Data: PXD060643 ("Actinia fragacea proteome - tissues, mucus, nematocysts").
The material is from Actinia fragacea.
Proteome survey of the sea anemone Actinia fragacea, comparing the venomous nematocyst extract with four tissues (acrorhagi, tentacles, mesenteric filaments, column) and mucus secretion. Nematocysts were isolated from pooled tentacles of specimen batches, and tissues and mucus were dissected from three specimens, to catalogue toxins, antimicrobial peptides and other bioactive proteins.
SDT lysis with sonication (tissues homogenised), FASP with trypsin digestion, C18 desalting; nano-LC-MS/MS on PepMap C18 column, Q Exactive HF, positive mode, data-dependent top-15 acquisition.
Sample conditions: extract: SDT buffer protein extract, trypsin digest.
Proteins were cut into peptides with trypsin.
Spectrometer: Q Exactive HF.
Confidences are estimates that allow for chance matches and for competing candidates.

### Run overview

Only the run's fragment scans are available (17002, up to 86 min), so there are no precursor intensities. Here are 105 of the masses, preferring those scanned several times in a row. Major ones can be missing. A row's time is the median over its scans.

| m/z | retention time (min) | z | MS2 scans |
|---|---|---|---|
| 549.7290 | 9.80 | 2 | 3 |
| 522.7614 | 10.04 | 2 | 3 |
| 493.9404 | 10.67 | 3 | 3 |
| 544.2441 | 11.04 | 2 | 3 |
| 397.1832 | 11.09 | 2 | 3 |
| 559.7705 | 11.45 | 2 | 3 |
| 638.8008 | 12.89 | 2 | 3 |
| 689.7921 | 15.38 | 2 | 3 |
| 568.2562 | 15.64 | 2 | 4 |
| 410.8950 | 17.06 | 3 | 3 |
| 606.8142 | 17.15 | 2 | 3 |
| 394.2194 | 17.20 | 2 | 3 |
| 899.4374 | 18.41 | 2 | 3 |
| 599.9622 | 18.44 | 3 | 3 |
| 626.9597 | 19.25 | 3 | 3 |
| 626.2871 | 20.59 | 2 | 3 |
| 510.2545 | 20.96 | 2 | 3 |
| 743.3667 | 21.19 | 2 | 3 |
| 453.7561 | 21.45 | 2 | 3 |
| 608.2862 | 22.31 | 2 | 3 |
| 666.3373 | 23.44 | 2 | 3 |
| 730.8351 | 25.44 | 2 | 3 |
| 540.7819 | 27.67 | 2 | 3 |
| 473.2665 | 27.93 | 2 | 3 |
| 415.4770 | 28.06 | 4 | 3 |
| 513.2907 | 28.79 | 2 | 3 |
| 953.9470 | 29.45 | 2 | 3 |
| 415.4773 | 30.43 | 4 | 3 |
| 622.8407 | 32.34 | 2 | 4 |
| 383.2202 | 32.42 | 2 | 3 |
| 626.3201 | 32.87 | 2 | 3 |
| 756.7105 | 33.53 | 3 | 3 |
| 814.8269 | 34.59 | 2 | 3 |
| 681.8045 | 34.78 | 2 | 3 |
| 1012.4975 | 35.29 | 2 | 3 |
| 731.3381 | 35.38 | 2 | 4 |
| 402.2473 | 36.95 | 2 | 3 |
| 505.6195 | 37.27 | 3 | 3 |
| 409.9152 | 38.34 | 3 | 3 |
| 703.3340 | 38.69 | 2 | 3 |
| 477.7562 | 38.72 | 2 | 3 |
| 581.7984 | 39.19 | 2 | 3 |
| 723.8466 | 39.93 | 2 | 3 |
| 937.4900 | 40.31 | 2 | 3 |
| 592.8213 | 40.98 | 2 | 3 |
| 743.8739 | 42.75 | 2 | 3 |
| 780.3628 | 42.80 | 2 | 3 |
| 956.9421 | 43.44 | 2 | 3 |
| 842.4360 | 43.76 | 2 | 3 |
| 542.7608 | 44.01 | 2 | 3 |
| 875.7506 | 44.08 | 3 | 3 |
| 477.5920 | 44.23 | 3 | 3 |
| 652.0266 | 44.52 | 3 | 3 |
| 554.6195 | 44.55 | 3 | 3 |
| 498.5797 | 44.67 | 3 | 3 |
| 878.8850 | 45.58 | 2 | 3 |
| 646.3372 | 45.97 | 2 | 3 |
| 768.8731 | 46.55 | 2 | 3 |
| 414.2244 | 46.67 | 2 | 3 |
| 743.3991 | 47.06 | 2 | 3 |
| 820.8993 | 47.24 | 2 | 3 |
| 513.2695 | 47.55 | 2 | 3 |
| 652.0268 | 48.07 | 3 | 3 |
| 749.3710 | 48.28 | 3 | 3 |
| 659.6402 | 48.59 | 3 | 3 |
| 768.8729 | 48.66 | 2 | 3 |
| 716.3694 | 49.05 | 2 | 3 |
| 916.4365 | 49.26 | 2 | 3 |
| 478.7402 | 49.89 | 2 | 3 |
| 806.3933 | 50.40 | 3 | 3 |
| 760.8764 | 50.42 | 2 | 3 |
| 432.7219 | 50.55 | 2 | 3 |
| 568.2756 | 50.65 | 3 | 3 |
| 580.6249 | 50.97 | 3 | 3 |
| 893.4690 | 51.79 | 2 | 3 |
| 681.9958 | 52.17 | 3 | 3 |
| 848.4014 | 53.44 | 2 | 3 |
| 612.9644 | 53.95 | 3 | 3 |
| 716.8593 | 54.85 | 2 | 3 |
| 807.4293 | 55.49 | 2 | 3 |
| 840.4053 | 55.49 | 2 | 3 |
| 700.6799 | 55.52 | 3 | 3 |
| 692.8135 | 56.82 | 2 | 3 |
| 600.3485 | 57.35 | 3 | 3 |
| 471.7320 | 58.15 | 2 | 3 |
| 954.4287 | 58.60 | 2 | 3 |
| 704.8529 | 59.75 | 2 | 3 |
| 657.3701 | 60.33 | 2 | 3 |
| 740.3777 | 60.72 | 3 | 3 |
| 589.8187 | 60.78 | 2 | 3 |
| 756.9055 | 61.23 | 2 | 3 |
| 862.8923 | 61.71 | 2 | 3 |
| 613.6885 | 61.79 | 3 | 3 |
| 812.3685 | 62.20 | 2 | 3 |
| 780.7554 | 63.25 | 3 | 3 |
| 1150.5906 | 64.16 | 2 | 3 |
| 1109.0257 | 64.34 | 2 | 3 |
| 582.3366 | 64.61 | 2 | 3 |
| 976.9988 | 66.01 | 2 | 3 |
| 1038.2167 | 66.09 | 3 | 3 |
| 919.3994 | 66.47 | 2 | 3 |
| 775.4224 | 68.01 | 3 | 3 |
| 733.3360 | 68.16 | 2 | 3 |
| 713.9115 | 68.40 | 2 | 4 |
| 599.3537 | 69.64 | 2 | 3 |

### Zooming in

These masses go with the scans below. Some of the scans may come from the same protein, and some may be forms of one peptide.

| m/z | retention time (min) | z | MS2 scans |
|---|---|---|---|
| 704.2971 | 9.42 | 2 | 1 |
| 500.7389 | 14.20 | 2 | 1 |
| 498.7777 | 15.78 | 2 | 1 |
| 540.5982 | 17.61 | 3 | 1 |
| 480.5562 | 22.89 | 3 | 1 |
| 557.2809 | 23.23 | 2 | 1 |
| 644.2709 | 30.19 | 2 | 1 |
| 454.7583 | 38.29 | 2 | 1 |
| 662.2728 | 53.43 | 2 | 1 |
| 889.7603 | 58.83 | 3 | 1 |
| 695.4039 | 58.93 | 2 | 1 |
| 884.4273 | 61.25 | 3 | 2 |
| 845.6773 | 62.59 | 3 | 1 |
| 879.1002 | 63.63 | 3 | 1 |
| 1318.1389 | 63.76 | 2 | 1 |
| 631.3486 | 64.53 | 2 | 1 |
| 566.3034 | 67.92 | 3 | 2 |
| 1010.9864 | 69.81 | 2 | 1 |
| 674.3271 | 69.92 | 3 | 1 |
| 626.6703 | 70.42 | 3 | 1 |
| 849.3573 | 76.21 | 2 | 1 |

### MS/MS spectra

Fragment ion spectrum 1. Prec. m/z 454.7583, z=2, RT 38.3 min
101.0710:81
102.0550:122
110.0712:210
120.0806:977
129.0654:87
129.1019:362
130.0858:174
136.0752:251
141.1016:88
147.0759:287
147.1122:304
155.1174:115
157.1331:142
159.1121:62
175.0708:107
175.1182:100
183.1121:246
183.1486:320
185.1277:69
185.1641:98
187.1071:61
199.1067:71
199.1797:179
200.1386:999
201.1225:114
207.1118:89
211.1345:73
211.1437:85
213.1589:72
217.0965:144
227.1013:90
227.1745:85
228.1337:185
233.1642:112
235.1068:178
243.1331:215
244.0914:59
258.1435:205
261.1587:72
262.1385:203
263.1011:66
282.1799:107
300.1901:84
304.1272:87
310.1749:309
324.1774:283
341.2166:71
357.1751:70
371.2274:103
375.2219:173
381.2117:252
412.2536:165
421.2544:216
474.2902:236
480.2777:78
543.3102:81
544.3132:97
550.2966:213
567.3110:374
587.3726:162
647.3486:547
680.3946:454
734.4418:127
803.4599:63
Ranking:
1) SSFIVIDK | 99%
Fragment ions: 120.0806 -> imm F, 129.1019 -> y1-H2O, 130.0858 -> y1-NH3, 147.0759 -> a2, 147.1122 -> y1, 175.0708 -> b2, 262.1385 -> y2, 304.1272 -> b3-H2O, 375.2219 -> y3, 474.2902 -> y4, 587.3726 -> y5, 734.4418 -> y6, 803.4599 -> y7-H2O

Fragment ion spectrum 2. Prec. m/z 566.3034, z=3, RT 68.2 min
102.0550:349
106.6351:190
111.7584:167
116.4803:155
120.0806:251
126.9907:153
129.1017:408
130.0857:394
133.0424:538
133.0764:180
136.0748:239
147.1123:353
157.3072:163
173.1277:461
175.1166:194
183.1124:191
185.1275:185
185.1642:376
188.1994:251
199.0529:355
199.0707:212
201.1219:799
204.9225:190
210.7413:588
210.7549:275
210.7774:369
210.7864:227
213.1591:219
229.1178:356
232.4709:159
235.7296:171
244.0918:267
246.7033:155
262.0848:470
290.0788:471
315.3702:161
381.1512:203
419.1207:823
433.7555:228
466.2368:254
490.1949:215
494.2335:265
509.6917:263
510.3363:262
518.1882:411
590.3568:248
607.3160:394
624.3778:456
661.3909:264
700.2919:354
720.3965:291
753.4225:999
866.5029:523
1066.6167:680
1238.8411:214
Ranking:
1) C(cam)EEVLSLLENHLLK | 99%
Fragment ions: 102.0550 -> imm E, 129.1017 -> y1-H2O, 130.0857 -> y1-NH3, 133.0424 -> a1, 147.1123 -> y1, 173.1277 -> int(LS-CO), 183.1124 -> int(LS-H2O), 185.1642 -> int(VL-CO), 201.1219 -> int(LS), 213.1591 -> int(VL), 229.1178 -> int(EV), 244.0918 -> int(EN), 262.0848 -> a2, 290.0788 -> b2, 381.1512 -> int(ENH), 419.1207 -> b3, 433.7555 -> y7++, 490.1949 -> a4, 494.2335 -> int(LENH), 510.3363 -> y4, 518.1882 -> b4, 590.3568 -> y10++, 624.3778 -> y5, 700.2919 -> b6-H2O, 753.4225 -> y6, 866.5029 -> y7, 1066.6167 -> y9

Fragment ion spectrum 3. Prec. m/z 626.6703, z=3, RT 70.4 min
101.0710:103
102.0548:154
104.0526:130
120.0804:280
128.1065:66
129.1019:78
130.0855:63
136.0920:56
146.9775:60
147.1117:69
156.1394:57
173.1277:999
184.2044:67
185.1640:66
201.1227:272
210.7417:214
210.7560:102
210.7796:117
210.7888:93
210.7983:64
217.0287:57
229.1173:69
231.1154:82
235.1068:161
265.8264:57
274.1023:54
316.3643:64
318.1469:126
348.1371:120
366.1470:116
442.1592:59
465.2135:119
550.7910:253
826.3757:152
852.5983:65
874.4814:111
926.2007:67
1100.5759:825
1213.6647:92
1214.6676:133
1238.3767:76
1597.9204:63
Ranking:
1) TVFSMVIPEVEEELKK | 90%
Fragment ions: 102.0548 -> imm E, 104.0526 -> imm M, 120.0804 -> imm F, 129.1019 -> y1-H2O, 130.0855 -> y1-NH3, 147.1117 -> y1, 173.1277 -> a2, 201.1227 -> b2, 229.1173 -> int(EV), 231.1154 -> int(MV), 235.1068 -> int(FS), 318.1469 -> int(SMV), 348.1371 -> int(FSM-H2O), 366.1470 -> int(FSM), 465.2135 -> int(VFSM), 550.7910 -> y9++, 874.4814 -> y7, 1100.5759 -> y9, 1213.6647 -> y10, 1214.6676 -> y10 iso1

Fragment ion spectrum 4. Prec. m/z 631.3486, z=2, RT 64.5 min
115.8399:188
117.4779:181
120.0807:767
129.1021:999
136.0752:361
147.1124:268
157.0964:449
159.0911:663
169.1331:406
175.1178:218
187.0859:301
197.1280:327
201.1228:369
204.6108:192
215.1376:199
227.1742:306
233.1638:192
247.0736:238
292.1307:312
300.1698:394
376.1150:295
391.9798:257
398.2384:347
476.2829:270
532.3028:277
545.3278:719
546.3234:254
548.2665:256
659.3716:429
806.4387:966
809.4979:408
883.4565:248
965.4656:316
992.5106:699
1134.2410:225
Ranking: unknown

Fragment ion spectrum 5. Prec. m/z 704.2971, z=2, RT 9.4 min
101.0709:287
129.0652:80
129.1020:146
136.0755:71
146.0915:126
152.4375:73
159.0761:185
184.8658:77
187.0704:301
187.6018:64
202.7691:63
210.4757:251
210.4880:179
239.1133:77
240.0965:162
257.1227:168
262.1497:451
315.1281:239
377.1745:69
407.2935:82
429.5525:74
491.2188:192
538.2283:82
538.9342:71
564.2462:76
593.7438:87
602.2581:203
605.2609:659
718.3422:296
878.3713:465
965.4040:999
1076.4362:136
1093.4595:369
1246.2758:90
Ranking: unidentified

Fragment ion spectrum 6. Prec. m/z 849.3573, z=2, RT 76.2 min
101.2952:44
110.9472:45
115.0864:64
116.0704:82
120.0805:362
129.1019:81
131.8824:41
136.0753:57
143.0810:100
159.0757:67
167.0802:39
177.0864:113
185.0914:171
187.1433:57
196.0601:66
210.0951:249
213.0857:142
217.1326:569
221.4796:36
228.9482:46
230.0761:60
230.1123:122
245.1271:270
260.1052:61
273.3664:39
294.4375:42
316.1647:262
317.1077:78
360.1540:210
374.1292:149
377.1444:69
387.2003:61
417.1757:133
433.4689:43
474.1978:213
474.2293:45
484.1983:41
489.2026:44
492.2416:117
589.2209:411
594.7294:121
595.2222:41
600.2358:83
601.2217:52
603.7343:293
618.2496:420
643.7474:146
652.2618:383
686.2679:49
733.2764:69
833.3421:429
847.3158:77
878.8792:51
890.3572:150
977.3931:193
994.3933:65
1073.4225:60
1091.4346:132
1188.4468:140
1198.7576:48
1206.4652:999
Ranking:
1) DPFGGDPFGSNDPFAAS | 98%
Fragment ions: 115.0864 -> int(AA-CO), 120.0805 -> imm F, 143.0810 -> int(AA), 159.0757 -> y2-H2O, 177.0864 -> y2, 185.0914 -> a2, 213.0857 -> b2, 217.1326 -> int(PF-CO), 230.0761 -> int(ND), 230.1123 -> y3-H2O, 245.1271 -> int(PF), 316.1647 -> int(PFA), 317.1077 -> int(SND), 360.1540 -> b3, 374.1292 -> int(GSND), 377.1444 -> int(FGGD), 387.2003 -> int(PFAA), 417.1757 -> b4, 474.1978 -> b5, 474.2293 -> y5-H2O, 492.2416 -> y5, 589.2209 -> b6, 618.2496 -> int(PFGSND), 686.2679 -> b7, 833.3421 -> b8, 890.3572 -> b9, 977.3931 -> b10, 1073.4225 -> b11-H2O, 1091.4346 -> b11, 1188.4468 -> b12-H2O, 1206.4652 -> b12

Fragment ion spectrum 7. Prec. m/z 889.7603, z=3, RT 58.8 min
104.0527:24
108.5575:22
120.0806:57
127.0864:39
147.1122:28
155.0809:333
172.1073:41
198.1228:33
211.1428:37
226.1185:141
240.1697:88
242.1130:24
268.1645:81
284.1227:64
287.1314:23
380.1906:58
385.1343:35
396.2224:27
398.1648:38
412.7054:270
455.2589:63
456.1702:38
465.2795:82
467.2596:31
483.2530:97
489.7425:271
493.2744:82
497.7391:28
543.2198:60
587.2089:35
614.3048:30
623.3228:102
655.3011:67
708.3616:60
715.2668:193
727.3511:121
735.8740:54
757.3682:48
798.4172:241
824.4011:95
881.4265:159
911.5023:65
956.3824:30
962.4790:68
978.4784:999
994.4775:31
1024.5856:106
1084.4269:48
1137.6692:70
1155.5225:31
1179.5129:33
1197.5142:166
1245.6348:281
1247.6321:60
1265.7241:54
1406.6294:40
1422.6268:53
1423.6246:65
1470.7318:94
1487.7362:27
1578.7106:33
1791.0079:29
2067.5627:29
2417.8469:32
Ranking:
1) GDPGEMGAP(ox)GAAGLPGAPGLPGPPGPM(ox)GPR | 70%
2) GDPGEMGAP(ox)GAAGLPGAPGLPGPP(ox)GPMGPR | 10%
3) GDPGEM(ox)GAPGAAGLPGAPGLPGPPGPM(ox)GPR | 5%
Fragment ions, assuming the first: 104.0527 -> imm M, 127.0864 -> int(PG-CO), 155.0809 -> int(PG), 211.1428 -> int(LP), 226.1185 -> int(PGA), 242.1130 -> a3, 268.1645 -> int(GLP), 284.1227 -> int(PGE), 380.1906 -> int(PGAPG), 412.7054 -> y8++, 456.1702 -> b5, 483.2530 -> int(P(ox)GAAGL), 489.7425 -> y10++, 493.2744 -> int(PGAPGL), 543.2198 -> int(PGEMGA), 587.2089 -> b6, 623.3228 -> y13++, 715.2668 -> b8, 727.3511 -> y7, 735.8740 -> y16++, 824.4011 -> y8, 881.4265 -> y9, 956.3824 -> b11, 978.4784 -> y10, 1084.4269 -> b13, 1179.5129 -> b14-H2O, 1197.5142 -> b14, 1245.6348 -> y13, 1422.6268 -> b17, 1423.6246 -> b17 iso1, 1470.7318 -> y16

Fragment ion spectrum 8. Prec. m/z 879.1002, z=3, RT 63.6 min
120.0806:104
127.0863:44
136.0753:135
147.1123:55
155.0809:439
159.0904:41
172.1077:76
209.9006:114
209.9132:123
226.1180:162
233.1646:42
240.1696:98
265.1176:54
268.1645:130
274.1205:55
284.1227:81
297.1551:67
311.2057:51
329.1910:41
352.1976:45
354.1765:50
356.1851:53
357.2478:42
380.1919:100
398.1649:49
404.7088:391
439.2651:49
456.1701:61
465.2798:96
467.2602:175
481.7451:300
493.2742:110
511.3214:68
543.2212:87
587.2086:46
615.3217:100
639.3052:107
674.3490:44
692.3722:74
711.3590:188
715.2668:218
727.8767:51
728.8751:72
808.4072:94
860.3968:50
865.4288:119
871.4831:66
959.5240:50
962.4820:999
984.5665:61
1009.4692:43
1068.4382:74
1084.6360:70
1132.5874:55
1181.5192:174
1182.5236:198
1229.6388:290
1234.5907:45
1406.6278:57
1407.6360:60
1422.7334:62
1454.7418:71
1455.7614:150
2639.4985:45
Ranking:
1) GDPGEMGAPGAAGLPGAPGLPGPPGPMGPR | 90%
Fragment ions: 127.0863 -> int(PG-CO), 155.0809 -> int(PG), 226.1180 -> int(GAP), 268.1645 -> int(GLP), 284.1227 -> int(PGE), 297.1551 -> int(APGA), 329.1910 -> y3, 354.1765 -> int(PGAAG), 356.1851 -> y7++, 380.1919 -> int(PGAPG), 404.7088 -> y8++, 456.1701 -> b5, 467.2602 -> int(PGAAGL), 481.7451 -> y10++, 493.2742 -> int(PGAPGL), 543.2212 -> int(PGEMGA), 587.2086 -> b6, 615.3217 -> y13++, 711.3590 -> y7, 715.2668 -> b8, 727.8767 -> y16++, 808.4072 -> y8, 865.4288 -> y9, 962.4820 -> y10, 1068.4382 -> b13, 1132.5874 -> y12, 1181.5192 -> b14, 1182.5236 -> b14 iso1, 1229.6388 -> y13, 1406.6278 -> b17, 1407.6360 -> b17 iso1, 1454.7418 -> y16

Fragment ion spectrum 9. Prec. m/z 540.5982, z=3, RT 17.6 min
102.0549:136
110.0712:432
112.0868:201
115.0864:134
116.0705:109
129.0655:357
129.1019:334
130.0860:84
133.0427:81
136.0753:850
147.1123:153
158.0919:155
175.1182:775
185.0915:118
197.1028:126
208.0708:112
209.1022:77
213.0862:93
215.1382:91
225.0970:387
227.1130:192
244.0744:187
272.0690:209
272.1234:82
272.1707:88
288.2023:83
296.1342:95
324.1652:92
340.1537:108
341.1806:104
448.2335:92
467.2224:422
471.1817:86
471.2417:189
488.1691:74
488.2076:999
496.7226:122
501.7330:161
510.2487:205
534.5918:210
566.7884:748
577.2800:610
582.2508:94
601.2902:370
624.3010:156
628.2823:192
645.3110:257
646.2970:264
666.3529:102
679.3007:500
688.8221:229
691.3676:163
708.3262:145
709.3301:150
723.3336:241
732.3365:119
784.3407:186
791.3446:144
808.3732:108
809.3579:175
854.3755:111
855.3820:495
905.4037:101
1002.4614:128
Ranking:
1) SREDIPSRPDYER | 99%
Fragment ions: 102.0549 -> imm E, 112.0868 -> imm R-NH3, 136.0753 -> imm Y, 158.0919 -> y1-NH3, 175.1182 -> y1, 185.0915 -> int(PS), 213.0862 -> int(PD), 227.1130 -> b2-NH3, 340.1537 -> y5++, 467.2224 -> y3, 471.1817 -> b4-NH3, 471.2417 -> b8++, 488.2076 -> b4, 501.7330 -> y8-NH3++, 510.2487 -> y8++, 534.5918 -> p-H2O+++, 566.7884 -> y9++, 577.2800 -> b10++, 582.2508 -> y4, 601.2902 -> b5, 624.3010 -> y10++, 679.3007 -> y5, 688.8221 -> y11++, 723.3336 -> b12++, 905.4037 -> y7-NH3, 1002.4614 -> y8-NH3

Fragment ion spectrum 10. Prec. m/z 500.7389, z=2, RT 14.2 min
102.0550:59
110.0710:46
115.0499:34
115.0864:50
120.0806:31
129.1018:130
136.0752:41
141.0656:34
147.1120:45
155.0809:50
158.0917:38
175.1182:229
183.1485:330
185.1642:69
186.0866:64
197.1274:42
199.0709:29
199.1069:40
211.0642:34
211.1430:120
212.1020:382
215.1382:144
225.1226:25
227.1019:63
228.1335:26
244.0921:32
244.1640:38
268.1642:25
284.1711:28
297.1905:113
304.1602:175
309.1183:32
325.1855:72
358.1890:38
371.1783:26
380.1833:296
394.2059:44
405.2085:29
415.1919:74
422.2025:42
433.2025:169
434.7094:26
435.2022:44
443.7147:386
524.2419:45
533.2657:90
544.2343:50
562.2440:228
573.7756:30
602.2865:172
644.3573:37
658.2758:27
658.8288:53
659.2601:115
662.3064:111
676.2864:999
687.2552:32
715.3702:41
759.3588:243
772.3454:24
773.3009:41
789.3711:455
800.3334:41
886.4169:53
Ranking:
1) GGPLNEEER | 99%
Fragment ions: 102.0550 -> imm E, 115.0499 -> b2, 155.0809 -> int(GP), 158.0917 -> y1-NH3, 175.1182 -> y1, 183.1485 -> int(PL-CO), 211.1430 -> int(PL), 212.1020 -> b3, 228.1335 -> int(LN), 244.0921 -> int(NE), 268.1642 -> int(GPL), 297.1905 -> a4, 304.1602 -> y2, 325.1855 -> b4, 415.1919 -> y3-H2O, 422.2025 -> b5-NH3, 433.2025 -> y3, 434.7094 -> y7-H2O++, 435.2022 -> y7-NH3++, 443.7147 -> y7++, 544.2343 -> y4-H2O, 562.2440 -> y4, 658.2758 -> y5-H2O, 659.2601 -> y5-NH3, 676.2864 -> y5, 772.3454 -> y6-NH3, 789.3711 -> y6, 886.4169 -> y7

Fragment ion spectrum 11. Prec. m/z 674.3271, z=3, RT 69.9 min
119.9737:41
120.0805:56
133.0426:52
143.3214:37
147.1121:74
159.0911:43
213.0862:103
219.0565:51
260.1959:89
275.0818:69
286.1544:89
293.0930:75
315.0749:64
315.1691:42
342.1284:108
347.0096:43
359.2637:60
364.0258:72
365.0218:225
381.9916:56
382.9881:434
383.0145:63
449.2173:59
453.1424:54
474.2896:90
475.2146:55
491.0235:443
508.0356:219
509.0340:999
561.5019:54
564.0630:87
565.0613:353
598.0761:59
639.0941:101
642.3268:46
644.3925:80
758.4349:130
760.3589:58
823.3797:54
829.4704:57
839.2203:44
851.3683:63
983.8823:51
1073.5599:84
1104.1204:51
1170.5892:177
Ranking:
1) VWYEC(cam)IPDEANAVDVLK | 99%
Fragment ions: 133.0426 -> imm C(cam), 147.1121 -> y1, 159.0911 -> imm W, 260.1959 -> y2, 286.1544 -> b2, 342.1284 -> int(PDE), 359.2637 -> y3, 449.2173 -> b3, 453.1424 -> int(YEC(cam)), 474.2896 -> y4, 644.3925 -> y6, 758.4349 -> y7, 823.3797 -> a6, 829.4704 -> y8, 851.3683 -> b6, 1073.5599 -> y10, 1170.5892 -> y11

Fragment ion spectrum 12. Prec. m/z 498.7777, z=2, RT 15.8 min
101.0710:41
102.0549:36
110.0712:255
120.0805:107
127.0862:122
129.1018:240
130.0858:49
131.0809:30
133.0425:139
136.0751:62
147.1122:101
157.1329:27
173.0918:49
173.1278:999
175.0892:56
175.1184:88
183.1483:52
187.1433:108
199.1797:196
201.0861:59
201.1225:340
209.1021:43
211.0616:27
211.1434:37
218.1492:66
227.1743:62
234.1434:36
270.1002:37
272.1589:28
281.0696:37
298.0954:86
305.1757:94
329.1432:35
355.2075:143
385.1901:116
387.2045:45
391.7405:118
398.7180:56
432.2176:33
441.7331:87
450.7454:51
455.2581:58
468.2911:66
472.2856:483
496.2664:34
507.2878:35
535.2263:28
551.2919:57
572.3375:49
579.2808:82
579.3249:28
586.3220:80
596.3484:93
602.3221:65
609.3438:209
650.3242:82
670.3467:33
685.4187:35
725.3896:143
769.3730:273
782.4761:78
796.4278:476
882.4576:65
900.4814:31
Ranking:
1) SLAEQLHAK | 99%
Fragment ions: 101.0710 -> imm Q, 102.0549 -> imm E, 110.0712 -> imm H, 129.1018 -> y1-H2O, 130.0858 -> y1-NH3, 147.1122 -> y1, 173.0918 -> int(AE-CO), 173.1278 -> a2, 201.0861 -> int(AE), 201.1225 -> b2, 209.1021 -> int(HA), 218.1492 -> y2, 272.1589 -> b3, 329.1432 -> int(AEQ), 355.2075 -> y3, 398.7180 -> y7++, 455.2581 -> y8++, 468.2911 -> y4, 579.3249 -> y5-NH3, 596.3484 -> y5, 725.3896 -> y6, 796.4278 -> y7

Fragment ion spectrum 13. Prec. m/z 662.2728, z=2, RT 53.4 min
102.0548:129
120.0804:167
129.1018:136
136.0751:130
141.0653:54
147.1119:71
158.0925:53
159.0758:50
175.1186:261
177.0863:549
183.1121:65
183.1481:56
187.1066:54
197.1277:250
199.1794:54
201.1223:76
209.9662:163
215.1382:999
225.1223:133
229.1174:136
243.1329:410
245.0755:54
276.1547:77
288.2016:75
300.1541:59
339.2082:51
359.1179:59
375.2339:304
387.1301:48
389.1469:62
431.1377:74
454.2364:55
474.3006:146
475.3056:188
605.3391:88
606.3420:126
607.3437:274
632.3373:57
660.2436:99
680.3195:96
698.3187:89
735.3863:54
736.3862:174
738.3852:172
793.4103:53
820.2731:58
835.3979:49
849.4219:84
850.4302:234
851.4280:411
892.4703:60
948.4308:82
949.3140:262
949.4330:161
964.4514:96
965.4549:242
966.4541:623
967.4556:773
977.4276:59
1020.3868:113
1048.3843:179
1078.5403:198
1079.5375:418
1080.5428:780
Ranking: no reliable match

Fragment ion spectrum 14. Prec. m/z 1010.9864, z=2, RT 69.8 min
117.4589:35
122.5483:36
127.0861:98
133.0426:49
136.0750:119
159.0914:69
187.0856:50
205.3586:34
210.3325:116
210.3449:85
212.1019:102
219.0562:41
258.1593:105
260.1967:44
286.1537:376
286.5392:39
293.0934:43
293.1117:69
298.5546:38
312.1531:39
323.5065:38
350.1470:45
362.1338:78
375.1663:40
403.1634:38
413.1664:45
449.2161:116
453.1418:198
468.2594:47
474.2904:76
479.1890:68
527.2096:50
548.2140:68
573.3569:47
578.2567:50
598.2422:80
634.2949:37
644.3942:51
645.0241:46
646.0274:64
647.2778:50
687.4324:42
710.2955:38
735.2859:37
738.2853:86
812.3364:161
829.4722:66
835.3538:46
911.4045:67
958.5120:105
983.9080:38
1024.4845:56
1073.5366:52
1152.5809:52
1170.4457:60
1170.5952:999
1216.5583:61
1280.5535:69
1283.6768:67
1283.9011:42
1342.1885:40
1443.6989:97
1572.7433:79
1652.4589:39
The same neutral mass as scan 11, in a different charge state and at about the same time. Recurring here: that scan's b2, b3, y2, y4, y6, y8, y10 and y11.
Ranking:
1) VWYEC(cam)IPDEANAVDVLK | 99%
Fragment ions: 133.0426 -> imm C(cam), 136.0750 -> imm Y, 159.0914 -> imm W, 258.1593 -> a2, 260.1967 -> y2, 286.1537 -> b2, 293.1117 -> int(YE), 350.1470 -> int(WY), 403.1634 -> int(EC(cam)I), 413.1664 -> int(PDEA), 449.2161 -> b3, 453.1418 -> int(YEC(cam)), 474.2904 -> y4, 479.1890 -> int(WYE), 527.2096 -> int(PDEAN), 573.3569 -> y5, 578.2567 -> b4, 598.2422 -> int(PDEANA), 644.3942 -> y6, 710.2955 -> a5, 738.2853 -> b5, 829.4722 -> y8, 958.5120 -> y9, 1073.5366 -> y10, 1152.5809 -> y11-H2O, 1170.5952 -> y11, 1283.6768 -> y12, 1443.6989 -> y13, 1572.7433 -> y14

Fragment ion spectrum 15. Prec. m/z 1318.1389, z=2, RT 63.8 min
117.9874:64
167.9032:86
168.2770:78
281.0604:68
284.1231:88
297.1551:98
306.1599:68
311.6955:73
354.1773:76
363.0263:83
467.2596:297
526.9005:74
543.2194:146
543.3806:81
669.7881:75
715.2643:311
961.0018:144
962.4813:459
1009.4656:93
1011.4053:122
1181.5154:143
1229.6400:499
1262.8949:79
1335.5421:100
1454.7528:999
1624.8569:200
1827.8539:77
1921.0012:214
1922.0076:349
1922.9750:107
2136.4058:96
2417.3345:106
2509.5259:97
The same neutral mass as scan 8, at another charge and at about the same time. The peaks in common include that scan's b8, b14, y10, y13 and y16.
Ranking:
1) GDPGEMGAPGAAGLPGAPGLPGPPGPMGPR | 60%
Fragment ions: 284.1231 -> int(PGE), 297.1551 -> int(APGA), 354.1773 -> int(PGAAG), 467.2596 -> int(PGAAGL), 543.2194 -> int(PGEMGA), 715.2643 -> b8, 961.0018 -> y22++, 962.4813 -> y10, 1011.4053 -> b12, 1181.5154 -> b14, 1229.6400 -> y13, 1454.7528 -> y16, 1624.8569 -> y18, 1827.8539 -> b22, 1921.0012 -> y22, 1922.0076 -> y22 iso1

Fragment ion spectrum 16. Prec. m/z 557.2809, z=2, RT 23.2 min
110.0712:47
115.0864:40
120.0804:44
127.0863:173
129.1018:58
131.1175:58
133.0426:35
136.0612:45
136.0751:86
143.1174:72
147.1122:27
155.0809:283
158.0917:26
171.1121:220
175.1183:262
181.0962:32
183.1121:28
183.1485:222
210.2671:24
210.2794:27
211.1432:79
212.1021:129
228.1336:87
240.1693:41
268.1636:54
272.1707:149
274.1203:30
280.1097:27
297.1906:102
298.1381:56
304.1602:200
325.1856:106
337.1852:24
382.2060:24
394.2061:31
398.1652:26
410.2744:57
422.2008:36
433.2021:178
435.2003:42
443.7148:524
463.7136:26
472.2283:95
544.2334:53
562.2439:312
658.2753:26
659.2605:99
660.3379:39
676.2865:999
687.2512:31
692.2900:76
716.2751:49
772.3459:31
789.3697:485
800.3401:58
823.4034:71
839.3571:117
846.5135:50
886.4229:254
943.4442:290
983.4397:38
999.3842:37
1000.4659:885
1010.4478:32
Relative to scan 10, this peptide measures about 113.08 Da heavier. Shared peaks include scan 10's y1, y2, y3, y4, y5, y6, y7 and y7++. Shifted by that mass: scan 10's b2 to 228.1336 (b3 here), b3 to 325.1856 (b4 here).
Ranking:
1) LGGPLNEEER | 99%
Fragment ions: 127.0863 -> int(GP-CO), 143.1174 -> a2, 155.0809 -> int(GP), 158.0917 -> y1-NH3, 171.1121 -> b2, 175.1183 -> y1, 183.1485 -> int(PL-CO), 211.1432 -> int(PL), 212.1021 -> int(GGP), 228.1336 -> b3, 268.1636 -> int(GPL), 297.1906 -> a4, 304.1602 -> y2, 325.1856 -> b4, 382.2060 -> int(GPLN), 433.2021 -> y3, 435.2003 -> y7-NH3++, 443.7148 -> y7++, 463.7136 -> y8-NH3++, 472.2283 -> y8++, 544.2334 -> y4-H2O, 562.2439 -> y4, 658.2753 -> y5-H2O, 659.2605 -> y5-NH3, 676.2865 -> y5, 772.3459 -> y6-NH3, 789.3697 -> y6, 886.4229 -> y7, 943.4442 -> y8, 983.4397 -> y9-NH3, 1000.4659 -> y9

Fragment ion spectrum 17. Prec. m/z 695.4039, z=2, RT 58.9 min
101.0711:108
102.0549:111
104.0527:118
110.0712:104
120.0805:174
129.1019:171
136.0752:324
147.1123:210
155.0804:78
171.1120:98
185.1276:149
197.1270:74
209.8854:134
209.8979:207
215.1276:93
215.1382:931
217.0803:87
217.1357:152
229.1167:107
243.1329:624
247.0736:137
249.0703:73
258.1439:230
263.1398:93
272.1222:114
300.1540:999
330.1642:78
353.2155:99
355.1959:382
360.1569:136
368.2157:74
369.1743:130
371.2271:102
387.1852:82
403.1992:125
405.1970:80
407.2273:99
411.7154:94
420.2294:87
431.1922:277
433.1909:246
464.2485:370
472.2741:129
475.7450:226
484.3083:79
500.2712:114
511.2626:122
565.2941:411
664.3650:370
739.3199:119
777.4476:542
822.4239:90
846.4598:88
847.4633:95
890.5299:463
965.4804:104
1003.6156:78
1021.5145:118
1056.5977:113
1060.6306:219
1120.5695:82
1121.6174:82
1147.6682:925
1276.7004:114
Ranking:
1) LESGLLLVTGPYK | 99%
Fragment ions: 102.0549 -> imm E, 129.1019 -> y1-H2O, 136.0752 -> imm Y, 147.1123 -> y1, 155.0804 -> int(GP), 171.1120 -> int(GL), 215.1382 -> a2, 217.0803 -> int(ES), 243.1329 -> b2, 258.1439 -> int(SGL), 330.1642 -> b3, 355.1959 -> int(VTGP), 369.1743 -> b4-H2O, 371.2271 -> int(SGLL), 387.1852 -> b4, 407.2273 -> y3, 464.2485 -> y4, 472.2741 -> a5, 500.2712 -> b5, 565.2941 -> y5, 664.3650 -> y6, 777.4476 -> y7, 890.5299 -> y8, 1003.6156 -> y9, 1060.6306 -> y10, 1147.6682 -> y11, 1276.7004 -> y12

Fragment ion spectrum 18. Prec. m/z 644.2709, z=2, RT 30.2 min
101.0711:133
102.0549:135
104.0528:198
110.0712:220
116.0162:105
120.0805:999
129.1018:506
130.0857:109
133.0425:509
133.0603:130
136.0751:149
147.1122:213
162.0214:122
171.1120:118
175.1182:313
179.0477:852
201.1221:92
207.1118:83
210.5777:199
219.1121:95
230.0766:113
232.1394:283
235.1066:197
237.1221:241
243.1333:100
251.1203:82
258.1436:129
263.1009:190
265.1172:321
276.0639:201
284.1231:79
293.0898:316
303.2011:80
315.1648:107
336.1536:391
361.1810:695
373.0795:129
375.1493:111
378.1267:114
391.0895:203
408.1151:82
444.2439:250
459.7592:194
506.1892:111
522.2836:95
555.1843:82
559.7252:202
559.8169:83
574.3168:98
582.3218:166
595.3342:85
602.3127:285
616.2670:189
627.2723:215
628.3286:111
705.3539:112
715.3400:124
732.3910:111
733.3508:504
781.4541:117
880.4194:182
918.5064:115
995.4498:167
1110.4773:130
Ranking:
1) KVTDSAMFDNC(cam) | 99%
Fragment ions: 104.0528 -> imm M, 120.0805 -> imm F, 133.0425 -> imm C(cam), 179.0477 -> y1, 276.0639 -> y2-NH3, 293.0898 -> y2, 375.1493 -> int(TDSA), 391.0895 -> y3-NH3, 408.1151 -> y3, 444.2439 -> b4, 555.1843 -> y4, 574.3168 -> a6, 602.3127 -> b6, 705.3539 -> a7, 715.3400 -> b7-H2O, 733.3508 -> b7, 880.4194 -> b8, 995.4498 -> b9

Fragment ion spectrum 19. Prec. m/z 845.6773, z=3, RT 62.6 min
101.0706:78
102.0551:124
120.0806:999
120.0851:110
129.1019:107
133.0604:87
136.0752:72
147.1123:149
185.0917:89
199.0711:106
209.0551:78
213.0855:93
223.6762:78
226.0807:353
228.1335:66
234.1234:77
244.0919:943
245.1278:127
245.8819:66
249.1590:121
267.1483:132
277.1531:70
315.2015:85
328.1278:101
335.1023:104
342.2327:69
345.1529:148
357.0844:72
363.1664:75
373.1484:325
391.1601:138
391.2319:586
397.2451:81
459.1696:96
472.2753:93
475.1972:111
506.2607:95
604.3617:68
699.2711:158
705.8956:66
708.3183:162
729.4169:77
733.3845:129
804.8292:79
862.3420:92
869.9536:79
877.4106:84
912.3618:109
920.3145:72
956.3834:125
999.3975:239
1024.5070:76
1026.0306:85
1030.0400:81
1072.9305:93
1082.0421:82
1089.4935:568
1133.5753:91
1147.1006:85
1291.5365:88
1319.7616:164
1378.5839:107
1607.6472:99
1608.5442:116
Ranking:
1) ENFFSSTDNDSSDPFHSDDPFK | 99%
Fragment ions: 102.0551 -> a1, 120.0806 -> imm F, 129.1019 -> y1-H2O, 147.1123 -> y1, 185.0917 -> int(DP-CO), 213.0855 -> int(DP), 226.0807 -> b2-H2O, 244.0919 -> b2, 245.1278 -> int(PF), 277.1531 -> y2-NH3, 363.1664 -> a3, 373.1484 -> b3-H2O, 391.1601 -> b3, 391.2319 -> y3, 506.2607 -> y4, 699.2711 -> int(PFHSDD), 708.3183 -> y6, 912.3618 -> y16++, 999.3975 -> y18++, 1072.9305 -> y19++, 1089.4935 -> y9, 1291.5365 -> y11, 1378.5839 -> y12, 1607.6472 -> y14

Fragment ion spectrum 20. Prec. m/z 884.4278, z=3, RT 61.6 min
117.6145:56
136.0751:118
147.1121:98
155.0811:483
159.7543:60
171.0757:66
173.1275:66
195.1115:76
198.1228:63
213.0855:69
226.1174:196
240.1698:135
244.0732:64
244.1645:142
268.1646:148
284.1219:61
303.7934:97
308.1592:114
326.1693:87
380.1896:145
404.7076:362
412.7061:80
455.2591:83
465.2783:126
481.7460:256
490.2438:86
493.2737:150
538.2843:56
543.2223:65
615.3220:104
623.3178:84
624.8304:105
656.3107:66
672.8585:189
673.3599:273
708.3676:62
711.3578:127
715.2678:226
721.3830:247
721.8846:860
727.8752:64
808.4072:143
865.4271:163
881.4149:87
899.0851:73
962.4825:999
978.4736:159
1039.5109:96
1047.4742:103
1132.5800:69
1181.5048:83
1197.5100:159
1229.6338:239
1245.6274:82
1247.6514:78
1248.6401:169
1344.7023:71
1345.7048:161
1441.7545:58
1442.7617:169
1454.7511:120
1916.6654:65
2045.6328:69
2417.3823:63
Relative to scan 8, the neutral mass is about 15.98 Da heavier. Shared peaks include that scan's y9, y10, y10++, y12, y13, y13++, y16 and y16++. Moved by the same mass: that scan's b14 to 1197.5100.
Ranking:
1) GDPGEM(ox)GAPGAAGLPGAPGLPGPPGPMGPR | 65%
2) GDPGEMGAP(ox)GAAGLPGAPGLPGPPGPMGPR | 25%
Fragment ions, assuming the first: 226.1174 -> int(GAP), 268.1646 -> int(GLP), 284.1219 -> int(PGE), 380.1896 -> int(PGAPG), 404.7076 -> y8++, 481.7460 -> y10++, 493.2737 -> int(PGAPGL), 538.2843 -> y11++, 615.3220 -> y13++, 711.3578 -> y7, 727.8752 -> y16++, 808.4072 -> y8, 865.4271 -> y9, 962.4825 -> y10, 1132.5800 -> y12, 1197.5100 -> b14, 1229.6338 -> y13, 1454.7511 -> y16

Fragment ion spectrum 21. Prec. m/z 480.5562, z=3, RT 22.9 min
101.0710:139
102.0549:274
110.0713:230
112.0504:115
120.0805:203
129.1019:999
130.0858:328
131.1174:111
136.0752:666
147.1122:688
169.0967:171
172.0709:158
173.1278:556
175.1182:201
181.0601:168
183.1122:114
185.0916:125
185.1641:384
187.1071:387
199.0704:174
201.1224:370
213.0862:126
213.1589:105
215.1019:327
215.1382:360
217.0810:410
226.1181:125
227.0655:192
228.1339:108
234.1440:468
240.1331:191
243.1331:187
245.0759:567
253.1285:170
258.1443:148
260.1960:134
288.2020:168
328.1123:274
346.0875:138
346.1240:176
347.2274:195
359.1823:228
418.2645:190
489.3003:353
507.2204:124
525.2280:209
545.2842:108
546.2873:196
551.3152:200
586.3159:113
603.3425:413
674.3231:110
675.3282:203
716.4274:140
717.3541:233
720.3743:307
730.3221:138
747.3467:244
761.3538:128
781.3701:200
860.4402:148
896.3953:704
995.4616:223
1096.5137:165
Ranking:
1) VDETVDDDFKEK | 99%
Fragment ions: 102.0549 -> imm E, 120.0805 -> imm F, 129.1019 -> y1-H2O, 130.0858 -> y1-NH3, 147.1122 -> y1, 187.1071 -> a2, 215.1019 -> b2, 258.1443 -> y2-H2O, 328.1123 -> int(DET-H2O), 346.0875 -> int(DDD), 346.1240 -> int(DET), 551.3152 -> y4, 781.3701 -> y6, 896.3953 -> y7, 995.4616 -> y8, 1096.5137 -> y9

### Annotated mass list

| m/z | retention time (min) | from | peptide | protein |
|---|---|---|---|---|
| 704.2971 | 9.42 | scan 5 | not assigned | - |
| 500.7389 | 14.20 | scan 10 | GGPLNEEER | 14-3-3-like protein 2 (A0A6P8IGQ7) |
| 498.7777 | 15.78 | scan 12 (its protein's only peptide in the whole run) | SLAEQLHAK | Collagen alpha-1(IV) chain-like (A0A6P8IXE8) (rests on one peptide) |
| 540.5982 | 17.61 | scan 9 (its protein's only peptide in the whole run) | SREDIPSRPDYER | Prolactin-releasing peptide receptor-like (A0A6P8IDL1) (rests on one peptide) |
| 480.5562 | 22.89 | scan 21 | VDETVDDDFKEK | Epidermal growth factor receptor substrate 15-like 1 isoform X1 (A0A6P8J4M2) |
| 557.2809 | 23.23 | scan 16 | LGGPLNEEER | 14-3-3-like protein 2 (A0A6P8IGQ7) |
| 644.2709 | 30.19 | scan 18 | KVTDSAMFDNC(cam) | Uncharacterized protein LOC116307697 (A0A6P8J2R6) |
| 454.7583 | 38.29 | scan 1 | SSFIVIDK | Adhesion G protein-coupled receptor B2-like isoform X1 (A0A6P8IPX3) |
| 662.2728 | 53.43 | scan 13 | not assigned | - |
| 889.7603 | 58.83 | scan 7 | GDPGEMGAP(ox)GAAGLPGAPGLPGPPGPM(ox)GPR (site uncertain) | Cuticle collagen 1-like (A0A6P8IDG1) |
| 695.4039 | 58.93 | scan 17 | LESGLLLVTGPYK | Large ribosomal subunit protein eL6 (A0A6P8HF32) |
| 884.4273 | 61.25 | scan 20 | GDPGEM(ox)GAPGAAGLPGAPGLPGPPGPMGPR (site uncertain) | Cuticle collagen 1-like (A0A6P8IDG1) |
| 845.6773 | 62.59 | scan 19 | ENFFSSTDNDSSDPFHSDDPFK | Epidermal growth factor receptor substrate 15-like 1 isoform X1 (A0A6P8J4M2) |
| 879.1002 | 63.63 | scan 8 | GDPGEMGAPGAAGLPGAPGLPGPPGPMGPR | Cuticle collagen 1-like (A0A6P8IDG1) |
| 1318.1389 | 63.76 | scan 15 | GDPGEMGAPGAAGLPGAPGLPGPPGPMGPR (uncertain) | Cuticle collagen 1-like (A0A6P8IDG1), if the peptide is right |
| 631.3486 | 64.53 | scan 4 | not assigned | - |
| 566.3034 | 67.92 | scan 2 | C(cam)EEVLSLLENHLLK | 14-3-3-like protein 2 (A0A6P8IGQ7) |
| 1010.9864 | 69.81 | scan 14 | VWYEC(cam)IPDEANAVDVLK | Cuticle collagen 1-like (A0A6P8IDG1) |
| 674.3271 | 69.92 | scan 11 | VWYEC(cam)IPDEANAVDVLK | Cuticle collagen 1-like (A0A6P8IDG1) |
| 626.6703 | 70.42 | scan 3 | TVFSMVIPEVEEELKK | Isochorismatase domain-containing protein 1-like (A0A6P8I4K3) |
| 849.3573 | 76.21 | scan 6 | DPFGGDPFGSNDPFAAS | Epidermal growth factor receptor substrate 15-like 1 isoform X1 (A0A6P8J4M2) |

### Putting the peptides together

- Scans 2, 10 and 16: 3 peptides of 14-3-3-like protein 2 (LOC116301142, A0A6P8IGQ7, Actinia tenebrosa). These scans cover residues 34-43 and 96-109 of its 249 residues.
- Scans 6, 19 and 21: 3 peptides of Epidermal growth factor receptor substrate 15-like 1 isoform X1 (LOC116308367, A0A6P8J4M2, Actinia tenebrosa). These scans cover residues 621-632, 648-669 and 780-796 of its 796 residues.
- Scans 7, 8, 11, 14 and 20: 2 peptides of Cuticle collagen 1-like (LOC116299669, A0A6P8IDG1, Actinia tenebrosa). These scans cover residues 125-154 and 254-270 of its 292 residues. Scan 15 may belong here too.